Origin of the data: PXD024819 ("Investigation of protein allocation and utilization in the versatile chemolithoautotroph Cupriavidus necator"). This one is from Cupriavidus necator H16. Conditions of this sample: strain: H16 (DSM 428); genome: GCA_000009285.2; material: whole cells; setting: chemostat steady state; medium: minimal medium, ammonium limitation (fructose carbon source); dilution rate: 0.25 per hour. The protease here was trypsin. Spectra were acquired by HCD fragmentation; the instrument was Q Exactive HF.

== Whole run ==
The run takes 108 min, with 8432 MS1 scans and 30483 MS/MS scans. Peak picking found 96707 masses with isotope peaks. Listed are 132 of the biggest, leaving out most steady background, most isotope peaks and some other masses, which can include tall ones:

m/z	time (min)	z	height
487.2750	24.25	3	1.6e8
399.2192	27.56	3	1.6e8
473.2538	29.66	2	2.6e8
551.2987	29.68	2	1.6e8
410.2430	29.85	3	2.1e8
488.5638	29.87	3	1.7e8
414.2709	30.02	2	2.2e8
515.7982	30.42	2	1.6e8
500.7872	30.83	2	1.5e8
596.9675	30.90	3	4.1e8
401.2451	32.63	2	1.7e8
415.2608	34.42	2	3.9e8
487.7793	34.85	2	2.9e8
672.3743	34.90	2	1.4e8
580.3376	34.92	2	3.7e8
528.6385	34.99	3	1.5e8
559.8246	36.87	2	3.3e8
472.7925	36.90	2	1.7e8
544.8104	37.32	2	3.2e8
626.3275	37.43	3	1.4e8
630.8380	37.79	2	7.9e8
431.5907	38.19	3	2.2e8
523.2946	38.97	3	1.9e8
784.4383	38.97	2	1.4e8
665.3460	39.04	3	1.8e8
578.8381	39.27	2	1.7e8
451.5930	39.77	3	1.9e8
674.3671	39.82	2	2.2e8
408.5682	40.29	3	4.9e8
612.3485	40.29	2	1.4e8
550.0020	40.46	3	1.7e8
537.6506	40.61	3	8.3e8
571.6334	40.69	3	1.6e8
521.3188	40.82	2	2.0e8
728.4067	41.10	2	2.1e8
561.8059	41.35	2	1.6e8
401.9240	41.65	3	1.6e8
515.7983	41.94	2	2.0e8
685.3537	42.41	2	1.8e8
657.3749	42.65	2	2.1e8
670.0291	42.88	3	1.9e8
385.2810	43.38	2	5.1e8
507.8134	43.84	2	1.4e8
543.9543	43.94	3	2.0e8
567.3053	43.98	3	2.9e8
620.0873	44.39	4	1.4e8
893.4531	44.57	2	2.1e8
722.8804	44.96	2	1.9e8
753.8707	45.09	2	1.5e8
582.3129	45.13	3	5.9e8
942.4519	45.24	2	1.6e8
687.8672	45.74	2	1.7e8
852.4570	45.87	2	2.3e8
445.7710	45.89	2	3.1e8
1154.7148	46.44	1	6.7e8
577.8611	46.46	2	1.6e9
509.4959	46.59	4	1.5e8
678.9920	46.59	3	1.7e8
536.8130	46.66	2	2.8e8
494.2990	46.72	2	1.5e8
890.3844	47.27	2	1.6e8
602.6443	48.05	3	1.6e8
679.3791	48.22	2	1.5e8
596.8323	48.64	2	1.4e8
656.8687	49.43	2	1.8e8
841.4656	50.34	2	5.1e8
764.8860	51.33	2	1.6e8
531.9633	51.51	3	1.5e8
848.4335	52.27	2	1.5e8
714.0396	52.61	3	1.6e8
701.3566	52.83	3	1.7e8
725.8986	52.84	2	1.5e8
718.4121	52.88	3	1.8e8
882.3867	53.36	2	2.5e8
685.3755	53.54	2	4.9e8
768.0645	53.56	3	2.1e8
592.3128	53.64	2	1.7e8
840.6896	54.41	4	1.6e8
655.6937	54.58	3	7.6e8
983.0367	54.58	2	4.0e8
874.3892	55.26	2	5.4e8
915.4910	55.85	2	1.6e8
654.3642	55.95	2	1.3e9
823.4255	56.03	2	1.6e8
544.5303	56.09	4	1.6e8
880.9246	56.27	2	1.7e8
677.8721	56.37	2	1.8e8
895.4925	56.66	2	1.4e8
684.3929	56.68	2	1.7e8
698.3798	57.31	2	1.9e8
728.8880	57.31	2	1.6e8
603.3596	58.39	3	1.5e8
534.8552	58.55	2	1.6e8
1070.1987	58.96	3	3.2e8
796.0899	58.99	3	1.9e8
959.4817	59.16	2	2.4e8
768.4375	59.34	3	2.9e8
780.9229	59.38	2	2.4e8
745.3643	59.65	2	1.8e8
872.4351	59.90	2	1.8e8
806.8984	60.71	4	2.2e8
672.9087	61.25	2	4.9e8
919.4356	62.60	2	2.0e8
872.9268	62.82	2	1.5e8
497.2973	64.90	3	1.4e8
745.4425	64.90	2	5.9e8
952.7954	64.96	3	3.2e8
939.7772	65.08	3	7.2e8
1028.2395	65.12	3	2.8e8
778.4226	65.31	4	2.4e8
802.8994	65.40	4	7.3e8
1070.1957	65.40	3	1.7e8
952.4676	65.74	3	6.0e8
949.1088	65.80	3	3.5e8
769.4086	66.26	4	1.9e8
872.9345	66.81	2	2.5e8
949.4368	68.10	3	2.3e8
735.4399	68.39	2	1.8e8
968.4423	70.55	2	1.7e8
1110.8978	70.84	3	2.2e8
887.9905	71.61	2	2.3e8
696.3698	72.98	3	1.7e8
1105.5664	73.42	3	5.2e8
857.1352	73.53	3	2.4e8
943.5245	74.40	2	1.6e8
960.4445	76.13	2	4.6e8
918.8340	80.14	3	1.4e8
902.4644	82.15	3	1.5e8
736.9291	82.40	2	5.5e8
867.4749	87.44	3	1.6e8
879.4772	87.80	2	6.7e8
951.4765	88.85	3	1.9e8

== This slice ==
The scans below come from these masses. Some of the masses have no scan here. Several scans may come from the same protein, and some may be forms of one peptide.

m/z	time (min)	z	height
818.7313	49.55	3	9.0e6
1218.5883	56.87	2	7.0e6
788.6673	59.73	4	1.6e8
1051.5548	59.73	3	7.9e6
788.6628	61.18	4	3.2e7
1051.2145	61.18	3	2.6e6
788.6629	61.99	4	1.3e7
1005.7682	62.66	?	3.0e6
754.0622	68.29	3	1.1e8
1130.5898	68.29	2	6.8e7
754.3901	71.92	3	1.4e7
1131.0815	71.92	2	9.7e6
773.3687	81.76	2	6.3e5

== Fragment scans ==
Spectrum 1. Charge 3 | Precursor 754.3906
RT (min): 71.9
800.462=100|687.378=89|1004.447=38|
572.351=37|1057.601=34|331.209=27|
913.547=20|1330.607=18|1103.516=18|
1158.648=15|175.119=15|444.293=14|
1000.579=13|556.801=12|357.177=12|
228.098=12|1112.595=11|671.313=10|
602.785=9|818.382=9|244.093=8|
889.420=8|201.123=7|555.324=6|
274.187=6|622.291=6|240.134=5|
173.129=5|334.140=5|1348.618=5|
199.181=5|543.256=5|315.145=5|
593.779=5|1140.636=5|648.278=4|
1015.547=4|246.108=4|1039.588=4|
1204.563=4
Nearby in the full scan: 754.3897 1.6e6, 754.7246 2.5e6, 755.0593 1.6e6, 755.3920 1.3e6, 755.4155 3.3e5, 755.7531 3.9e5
Fragment ions: 175.119: y1 +R | 274.187: y2 +V | 331.209: y3 +G | 444.293: y4 +L | 572.351: y5 +Q | 687.378: y6 +D | 800.462: y7 +I | 913.547: y8 +L | 1000.579: y9 +S | 1057.601: y10 +G | 1158.648: y11 +T | 357.177: b3 +LDQ | 543.256: b4 +W | 671.313: b5 +Q | 818.382: b6 +F | 889.420: b7 +A | 1004.447: b8 +D | 1103.516: b9 +V | 1204.563: b10 +T | 1348.618: b12 +GS | 555.324: y5-NH3 | 1039.588: y10-H2O | 1140.636: y11-H2O | 1330.607: b12-H2O | 201.123: a2 | 228.098: int(TGS-H2O) | 244.093: int(DQ) | 246.108: int(TGS) | 315.145: int(QW) | 334.140: int(FAD)
Interpretation: LDQWQFADVTGSLIDQLGVR (0.99)
Protein: Alkyl hydroperoxide reductase C (H16_A1460, Q0KBM6) (or a close relative)

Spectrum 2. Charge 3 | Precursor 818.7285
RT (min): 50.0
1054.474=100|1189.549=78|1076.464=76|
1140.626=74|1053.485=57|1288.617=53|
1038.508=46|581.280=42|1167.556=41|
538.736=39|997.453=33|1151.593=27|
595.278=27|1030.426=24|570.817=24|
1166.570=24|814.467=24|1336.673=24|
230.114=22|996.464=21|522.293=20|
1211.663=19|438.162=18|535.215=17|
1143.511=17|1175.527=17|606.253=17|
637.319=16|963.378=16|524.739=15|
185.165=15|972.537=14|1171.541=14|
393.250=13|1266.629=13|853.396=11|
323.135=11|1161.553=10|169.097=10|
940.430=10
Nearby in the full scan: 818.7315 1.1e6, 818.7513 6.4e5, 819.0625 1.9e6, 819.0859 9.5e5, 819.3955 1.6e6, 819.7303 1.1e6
Fragment ions: 393.250: y3 +FVK | 522.293: y4 +E | 996.464: y9 | 1053.485: y10 +G | 1166.570: y11 +L | 1076.464: b10 | 538.736: b10++ | 1189.549: b11 +I | 595.278: b11++ | 1288.617: b12 +V | 1171.541: b11-H2O | 1161.553: a11
Interpretation: LN[Deamidated]GDFADRDAIVLGGSTDNEFVK (0.40)
Protein: Alkyl hydroperoxide reductase C (H16_A1460, Q0KBM6), if the peptide is right

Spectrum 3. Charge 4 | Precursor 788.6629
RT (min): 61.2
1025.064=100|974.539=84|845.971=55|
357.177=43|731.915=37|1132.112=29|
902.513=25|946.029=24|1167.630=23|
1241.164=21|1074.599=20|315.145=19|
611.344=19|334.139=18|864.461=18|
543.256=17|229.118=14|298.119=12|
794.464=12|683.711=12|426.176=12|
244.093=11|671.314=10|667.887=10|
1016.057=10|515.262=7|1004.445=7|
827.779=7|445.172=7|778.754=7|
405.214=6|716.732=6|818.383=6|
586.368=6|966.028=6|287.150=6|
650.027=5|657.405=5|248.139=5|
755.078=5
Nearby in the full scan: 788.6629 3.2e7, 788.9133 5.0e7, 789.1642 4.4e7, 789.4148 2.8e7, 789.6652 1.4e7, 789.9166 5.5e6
Fragment ions: 586.368: y6 | 657.405: y7 +A | 794.464: y8 +H | 611.344: y12++ | 667.887: y13++ +L | 731.915: y14++ +Q | 845.971: y16++ +ID | 902.513: y17++ +L | 946.029: y18++ +S | 974.539: y19++ +G | 650.027: y19+++ | 1025.064: y20++ +T | 683.711: y20+++ | 1074.599: y21++ +V | 716.732: y21+++ | 1132.112: y22++ +D | 755.078: y22+++ | 1167.630: y23++ +A | 778.754: y23+++ | 1241.164: y24++ +F | 827.779: y24+++ | 229.118: b2 +LN[Deamidated] | 357.177: b3 +Q | 543.256: b4 +W | 671.314: b5 +Q | 818.383: b6 +F | 1004.445: b8 +AD | 966.028: y19-NH3++ | 1016.057: y20-H2O++ | 515.262: a4 | 244.093: int(N[Deamidated]Q) | 287.150: int(QW-CO) | 315.145: int(QW) | 334.139: int(FAD)
Interpretation: LN[Deamidated]QWQFADVTGSLIDQLGVRDHAAGVALR (0.95)
Protein: Alkyl hydroperoxide reductase C (H16_A1460, Q0KBM6)

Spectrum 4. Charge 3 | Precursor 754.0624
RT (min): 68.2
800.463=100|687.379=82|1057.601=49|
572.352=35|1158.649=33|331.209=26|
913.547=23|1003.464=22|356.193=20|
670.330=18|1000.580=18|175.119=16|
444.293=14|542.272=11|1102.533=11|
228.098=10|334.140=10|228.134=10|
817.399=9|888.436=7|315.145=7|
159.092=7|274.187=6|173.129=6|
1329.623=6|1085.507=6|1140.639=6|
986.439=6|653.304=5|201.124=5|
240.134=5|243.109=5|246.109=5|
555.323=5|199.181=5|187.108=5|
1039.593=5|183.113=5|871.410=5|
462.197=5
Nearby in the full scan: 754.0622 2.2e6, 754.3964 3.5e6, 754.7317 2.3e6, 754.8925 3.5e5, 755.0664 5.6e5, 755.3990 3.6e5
Fragment ions: 175.119: y1 +R | 274.187: y2 +V | 331.209: y3 +G | 444.293: y4 +L | 572.352: y5 +Q | 687.379: y6 +D | 800.463: y7 +I | 913.547: y8 +L | 1000.580: y9 +S | 1057.601: y10 +G | 1158.649: y11 +T | 228.134: b2 +LN | 356.193: b3 +Q | 542.272: b4 +W | 670.330: b5 +Q | 817.399: b6 +F | 888.436: b7 +A | 1003.464: b8 +D | 1102.533: b9 +V | 555.323: y5-NH3 | 1039.593: y10-H2O | 1140.639: y11-H2O | 653.304: b5-NH3 | 871.410: b7-NH3 | 986.439: b8-NH3 | 1085.507: b9-NH3 | 1329.623: b12-H2O | 173.129: int(VT-CO) | 183.113: int(VT-H2O) | 201.124: int(VT) | 228.098: int(TGS-H2O) | 243.109: int(NQ) | 246.109: int(TGS) | 315.145: int(QW) | 334.140: int(FAD) | 462.197: int(QFAD) | 159.092: immonium W
Interpretation: LNQWQFADVTGSLIDQLGVR (0.99)
Protein: Alkyl hydroperoxide reductase C (H16_A1460, Q0KBM6)

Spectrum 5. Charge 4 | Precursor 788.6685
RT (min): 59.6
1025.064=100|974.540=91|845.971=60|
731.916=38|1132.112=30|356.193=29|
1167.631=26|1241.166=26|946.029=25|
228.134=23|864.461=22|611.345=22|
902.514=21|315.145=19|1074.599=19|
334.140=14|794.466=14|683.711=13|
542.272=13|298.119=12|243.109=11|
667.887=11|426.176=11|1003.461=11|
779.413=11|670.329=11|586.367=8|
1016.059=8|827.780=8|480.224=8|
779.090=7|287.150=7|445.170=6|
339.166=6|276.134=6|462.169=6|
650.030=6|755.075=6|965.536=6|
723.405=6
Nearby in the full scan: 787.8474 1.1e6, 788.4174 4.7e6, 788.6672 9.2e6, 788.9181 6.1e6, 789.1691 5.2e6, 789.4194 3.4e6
Fragment ions: 586.367: y6 | 794.466: y8 +HA | 611.345: y12++ | 667.887: y13++ +L | 731.916: y14++ +Q | 845.971: y16++ +ID | 902.514: y17++ +L | 946.029: y18++ +S | 974.540: y19++ +G | 650.030: y19+++ | 1025.064: y20++ +T | 683.711: y20+++ | 1074.599: y21++ +V | 1132.112: y22++ +D | 755.075: y22+++ | 1167.631: y23++ +A | 1241.166: y24++ +F | 827.780: y24+++ | 228.134: b2 +LN | 356.193: b3 +Q | 542.272: b4 +W | 670.329: b5 +Q | 1003.461: b8 +FAD | 723.405: y14-NH3++ | 965.536: y19-H2O++ | 1016.059: y20-H2O++ | 339.166: b3-NH3 | 243.109: int(NQ) | 276.134: int(QF) | 287.150: int(QW-CO) | 315.145: int(QW) | 334.140: int(FAD)
Interpretation: LNQWQFADVTGSLIDQLGVRDHAAGVALR isolated at M+1 (0.99)
Protein: Alkyl hydroperoxide reductase C (H16_A1460, Q0KBM6)

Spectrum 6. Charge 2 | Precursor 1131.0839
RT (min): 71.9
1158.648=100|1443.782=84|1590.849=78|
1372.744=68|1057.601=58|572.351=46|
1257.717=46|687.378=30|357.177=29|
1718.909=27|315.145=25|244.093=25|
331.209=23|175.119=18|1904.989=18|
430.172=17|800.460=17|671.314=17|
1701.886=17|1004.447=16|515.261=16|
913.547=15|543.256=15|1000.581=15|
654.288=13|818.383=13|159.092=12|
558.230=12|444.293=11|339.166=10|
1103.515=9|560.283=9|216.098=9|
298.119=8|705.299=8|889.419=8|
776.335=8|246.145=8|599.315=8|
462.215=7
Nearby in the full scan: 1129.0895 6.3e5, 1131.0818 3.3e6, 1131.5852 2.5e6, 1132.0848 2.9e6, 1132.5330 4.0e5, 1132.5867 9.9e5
The same neutral mass as scan 1, in a different charge state and at about the same time. Recurring here: that scan's y4, y5, y6, y7, y8, y9, y10 and y11.
Fragment ions: 175.119: y1 +R | 331.209: y3 +GV | 444.293: y4 +L | 572.351: y5 +Q | 687.378: y6 +D | 800.460: y7 +I | 913.547: y8 +L | 1000.581: y9 +S | 1057.601: y10 +G | 1158.648: y11 +T | 1257.717: y12 +V | 1372.744: y13 +D | 1443.782: y14 +A | 1590.849: y15 +F | 1718.909: y16 +Q | 1904.989: y17 +W | 357.177: b3 +LDQ | 543.256: b4 +W | 671.314: b5 +Q | 818.383: b6 +F | 889.419: b7 +A | 1004.447: b8 +D | 1103.515: b9 +V | 1701.886: y16-NH3 | 339.166: b3-H2O | 654.288: b5-NH3 | 515.261: a4 | 216.098: int(DQ-CO) | 244.093: int(DQ) | 315.145: int(QW) | 430.172: int(DQW) | 462.215: int(WQF) | 558.230: int(DQWQ) | 159.092: immonium W
Interpretation: LDQWQFADVTGSLIDQLGVR (0.99)
Protein: Alkyl hydroperoxide reductase C (H16_A1460, Q0KBM6) (or a close relative)

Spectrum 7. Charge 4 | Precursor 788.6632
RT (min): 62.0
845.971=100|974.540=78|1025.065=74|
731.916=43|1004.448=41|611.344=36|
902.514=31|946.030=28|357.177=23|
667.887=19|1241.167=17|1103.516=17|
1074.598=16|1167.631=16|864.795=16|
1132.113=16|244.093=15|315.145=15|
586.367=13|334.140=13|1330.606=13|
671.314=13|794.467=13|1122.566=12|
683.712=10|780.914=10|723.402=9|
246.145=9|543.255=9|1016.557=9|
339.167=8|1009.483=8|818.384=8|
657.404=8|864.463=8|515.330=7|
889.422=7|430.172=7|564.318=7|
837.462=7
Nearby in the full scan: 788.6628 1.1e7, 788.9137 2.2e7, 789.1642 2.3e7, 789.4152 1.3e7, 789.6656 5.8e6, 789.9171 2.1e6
The same precursor as scan 3. The peaks in common include that scan's y18++, y19++, y20++, y20+++, y21++, y22++, y23++ and y24++.
Fragment ions: 515.330: y5 | 586.367: y6 +A | 657.404: y7 +A | 794.467: y8 +H | 611.344: y12++ | 667.887: y13++ +L | 731.916: y14++ +Q | 845.971: y16++ +ID | 564.318: y16+++ | 902.514: y17++ +L | 946.030: y18++ +S | 974.540: y19++ +G | 1025.065: y20++ +T | 683.712: y20+++ | 1074.598: y21++ +V | 1132.113: y22++ +D | 1167.631: y23++ +A | 1241.167: y24++ +F | 357.177: b3 +LN[Deamidated]Q | 543.255: b4 +W | 671.314: b5 +Q | 818.384: b6 +F | 889.422: b7 +A | 1004.448: b8 +D | 1103.516: b9 +V | 723.402: y14-NH3++ | 780.914: y15-NH3++ | 837.462: y16-NH3++ | 1016.557: y20-NH3++ | 339.167: b3-H2O | 1330.606: b12-H2O | 244.093: int(N[Deamidated]Q) | 315.145: int(QW) | 334.140: int(FAD) | 430.172: int(N[Deamidated]QW)
Interpretation: LN[Deamidated]QWQFADVTGSLIDQLGVRDHAAGVALR (0.95)
Protein: Alkyl hydroperoxide reductase C (H16_A1460, Q0KBM6)

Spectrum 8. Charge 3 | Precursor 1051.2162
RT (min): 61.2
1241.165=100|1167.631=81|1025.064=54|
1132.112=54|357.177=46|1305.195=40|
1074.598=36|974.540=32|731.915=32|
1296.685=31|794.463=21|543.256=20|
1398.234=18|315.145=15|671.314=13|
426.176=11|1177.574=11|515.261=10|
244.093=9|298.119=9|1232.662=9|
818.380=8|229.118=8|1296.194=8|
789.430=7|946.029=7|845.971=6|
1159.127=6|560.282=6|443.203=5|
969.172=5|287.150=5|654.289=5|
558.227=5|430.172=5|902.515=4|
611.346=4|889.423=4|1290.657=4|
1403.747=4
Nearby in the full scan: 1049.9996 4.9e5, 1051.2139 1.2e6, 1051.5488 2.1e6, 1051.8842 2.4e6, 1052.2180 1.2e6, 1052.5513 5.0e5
The same neutral mass as scan 7, at another charge. The peaks in common include that scan's y17++, y18++, y19++, y20++, y21++, y22++, y23++ and y24++.
Fragment ions: 794.463: y8 | 611.346: y12++ | 731.915: y14++ +QL | 789.430: y15++ +D | 845.971: y16++ +I | 902.515: y17++ +L | 946.029: y18++ +S | 974.540: y19++ +G | 1025.064: y20++ +T | 1074.598: y21++ +V | 1132.112: y22++ +D | 1167.631: y23++ +A | 1241.165: y24++ +F | 1305.195: y25++ +Q | 1398.234: y26++ +W | 229.118: b2 +LN[Deamidated] | 357.177: b3 +Q | 543.256: b4 +W | 671.314: b5 +Q | 818.380: b6 +F | 889.423: b7 +A | 1159.127: y23-NH3++ | 1232.662: y24-NH3++ | 1296.194: y25-H2O++ | 1296.685: y25-NH3++ | 654.289: b5-NH3 | 515.261: a4 | 244.093: int(N[Deamidated]Q) | 287.150: int(QW-CO) | 315.145: int(QW) | 430.172: int(N[Deamidated]QW) | 443.203: int(QWQ) | 558.227: int(N[Deamidated]QWQ)
Interpretation: LN[Deamidated]QWQFADVTGSLIDQLGVRDHAAGVALR (0.95)
Protein: Alkyl hydroperoxide reductase C (H16_A1460, Q0KBM6)

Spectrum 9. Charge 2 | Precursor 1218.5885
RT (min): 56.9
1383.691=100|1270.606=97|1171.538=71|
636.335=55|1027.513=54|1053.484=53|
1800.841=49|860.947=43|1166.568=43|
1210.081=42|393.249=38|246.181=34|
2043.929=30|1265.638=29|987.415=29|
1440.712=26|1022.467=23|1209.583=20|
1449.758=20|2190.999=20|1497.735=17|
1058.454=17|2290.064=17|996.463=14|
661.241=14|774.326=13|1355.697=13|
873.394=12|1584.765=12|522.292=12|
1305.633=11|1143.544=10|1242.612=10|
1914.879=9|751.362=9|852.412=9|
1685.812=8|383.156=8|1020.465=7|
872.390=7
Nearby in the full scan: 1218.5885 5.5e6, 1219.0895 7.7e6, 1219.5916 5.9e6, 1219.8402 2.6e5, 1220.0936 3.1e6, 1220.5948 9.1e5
Fragment ions: 246.181: y2 +VK | 393.249: y3 +F | 522.292: y4 +E | 636.335: y5 +N | 751.362: y6 +D | 852.412: y7 +T | 996.463: y9 +GS | 1053.484: y10 +G | 1166.568: y11 +L | 1265.638: y12 +V | 1449.758: y14 +AI | 860.947: y16++ +RD | 1027.513: y19++ +FAD | 383.156: b4 | 872.390: b8 | 987.415: b9 +D | 1058.454: b10 +A | 1171.538: b11 +I | 1270.606: b12 +V | 1383.691: b13 +L | 1440.712: b14 +G | 1497.735: b15 +G | 1584.765: b16 +S | 1685.812: b17 +T | 1800.841: b18 +D | 1914.879: b19 +N | 2043.929: b20 +E | 1022.467: b20++ | 2190.999: b21 +F | 2290.064: b22 +V | 1143.544: a11 | 1242.612: a12 | 1355.697: a13 | 1209.583: p-H2O++ | 1210.081: p-NH3++
Interpretation: LN[Ammonia-loss]GDFADRDAIVLGGSTDNEFVK (0.70)
Protein: Alkyl hydroperoxide reductase C (H16_A1460, Q0KBM6), if the peptide is right

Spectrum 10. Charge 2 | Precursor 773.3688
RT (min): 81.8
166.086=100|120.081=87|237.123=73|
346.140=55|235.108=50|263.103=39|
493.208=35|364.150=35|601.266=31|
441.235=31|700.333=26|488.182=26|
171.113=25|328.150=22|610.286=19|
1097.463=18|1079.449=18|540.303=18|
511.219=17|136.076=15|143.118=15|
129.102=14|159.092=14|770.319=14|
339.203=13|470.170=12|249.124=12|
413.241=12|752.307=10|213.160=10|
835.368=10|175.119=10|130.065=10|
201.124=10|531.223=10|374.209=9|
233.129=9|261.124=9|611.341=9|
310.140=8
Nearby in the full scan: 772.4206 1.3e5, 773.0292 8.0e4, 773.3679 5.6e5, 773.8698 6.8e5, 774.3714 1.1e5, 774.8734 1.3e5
Fragment ions: 166.086: y1 +F | 237.123: y2 +A | 263.103: b2 +DF | 364.150: b3 +T | 511.219: b4 +F | 610.286: b5 +V | 770.319: b6 +C[Carbamidomethyl] | 1097.463: b9 +PTE | 346.140: b3-H2O | 493.208: b4-H2O | 752.307: b6-H2O | 1079.449: b9-H2O | 235.108: a2 | 143.118: int(VA-CO) | 171.113: int(VA) | 213.160: int(IV) | 249.124: int(FT) | 310.140: int(PTE-H2O) | 328.150: int(PTE) | 413.241: int(EIVA) | 441.235: int(PTEI) | 488.182: int(C[Carbamidomethyl]PTE) | 540.303: int(PTEIV) | 611.341: int(PTEIVA) | 120.081: immonium F
Interpretation: DFTFVC[Carbamidomethyl]PTEIVAF (0.99)
Protein: Alkyl hydroperoxide reductase C (H16_A1460, Q0KBM6)

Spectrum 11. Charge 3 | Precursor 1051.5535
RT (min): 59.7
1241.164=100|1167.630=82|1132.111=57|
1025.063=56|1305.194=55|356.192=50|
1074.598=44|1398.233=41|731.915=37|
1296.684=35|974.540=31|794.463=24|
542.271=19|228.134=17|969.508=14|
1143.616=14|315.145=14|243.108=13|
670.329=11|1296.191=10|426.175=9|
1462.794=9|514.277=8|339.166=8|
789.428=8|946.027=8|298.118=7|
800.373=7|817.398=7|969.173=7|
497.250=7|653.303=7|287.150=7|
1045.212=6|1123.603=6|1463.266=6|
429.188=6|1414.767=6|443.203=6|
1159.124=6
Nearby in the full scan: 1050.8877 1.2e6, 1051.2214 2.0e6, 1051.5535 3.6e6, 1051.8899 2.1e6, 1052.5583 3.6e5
Fragment ions: 794.463: y8 | 731.915: y14++ | 789.428: y15++ +D | 946.027: y18++ +SLI | 974.540: y19++ +G | 1025.063: y20++ +T | 1074.598: y21++ +V | 1132.111: y22++ +D | 1167.630: y23++ +A | 1241.164: y24++ +F | 1305.194: y25++ +Q | 1398.233: y26++ +W | 228.134: b2 +LN | 356.192: b3 +Q | 542.271: b4 +W | 670.329: b5 +Q | 817.398: b6 +F | 1123.603: y22-NH3++ | 1159.124: y23-NH3++ | 1296.191: y25-H2O++ | 1296.684: y25-NH3++ | 339.166: b3-NH3 | 653.303: b5-NH3 | 800.373: b6-NH3 | 514.277: a4 | 1045.212: p-NH3+++ | 243.108: int(NQ) | 287.150: int(QW-CO) | 315.145: int(QW) | 429.188: int(NQW) | 443.203: int(QWQ)
Interpretation: LNQWQFADVTGSLIDQLGVRDHAAGVALR isolated at M+2 (0.90)
Protein: Alkyl hydroperoxide reductase C (H16_A1460, Q0KBM6)

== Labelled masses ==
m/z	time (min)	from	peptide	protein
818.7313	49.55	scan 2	LN[Deamidated]GDFADRDAIVLGGSTDNEFVK (only a guess)	Alkyl hydroperoxide reductase C (Q0KBM6), if the peptide is right
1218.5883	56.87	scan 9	LN[Ammonia-loss]GDFADRDAIVLGGSTDNEFVK (uncertain)	Alkyl hydroperoxide reductase C (Q0KBM6), if the peptide is right
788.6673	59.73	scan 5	LNQWQFADVTGSLIDQLGVRDHAAGVALR isolated at M+1	Alkyl hydroperoxide reductase C (Q0KBM6)
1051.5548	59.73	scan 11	LNQWQFADVTGSLIDQLGVRDHAAGVALR isolated at M+2	Alkyl hydroperoxide reductase C (Q0KBM6)
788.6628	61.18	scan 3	LN[Deamidated]QWQFADVTGSLIDQLGVRDHAAGVALR	Alkyl hydroperoxide reductase C (Q0KBM6)
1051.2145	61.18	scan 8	LN[Deamidated]QWQFADVTGSLIDQLGVRDHAAGVALR	Alkyl hydroperoxide reductase C (Q0KBM6)
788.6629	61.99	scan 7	LN[Deamidated]QWQFADVTGSLIDQLGVRDHAAGVALR	Alkyl hydroperoxide reductase C (Q0KBM6)
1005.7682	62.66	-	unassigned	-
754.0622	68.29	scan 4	LNQWQFADVTGSLIDQLGVR	Alkyl hydroperoxide reductase C (Q0KBM6)
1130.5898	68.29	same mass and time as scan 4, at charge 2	LNQWQFADVTGSLIDQLGVR	Alkyl hydroperoxide reductase C (Q0KBM6)
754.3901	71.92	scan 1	LDQWQFADVTGSLIDQLGVR	Alkyl hydroperoxide reductase C (Q0KBM6) (or a close relative)
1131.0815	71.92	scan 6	LDQWQFADVTGSLIDQLGVR	Alkyl hydroperoxide reductase C (Q0KBM6) (or a close relative)
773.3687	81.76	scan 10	DFTFVC[Carbamidomethyl]PTEIVAF	Alkyl hydroperoxide reductase C (Q0KBM6)

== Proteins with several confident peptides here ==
- Scans 1, 3, 4, 5, 6, 7, 8, 10 and 11: 4 peptides of Alkyl hydroperoxide reductase C (H16_A1460, Q0KBM6). These scans cover residues 52-64 and 102-130 of its 182 residues. 1 of the peptides could also come from a close relative. Scans 2 and 9 may belong here too.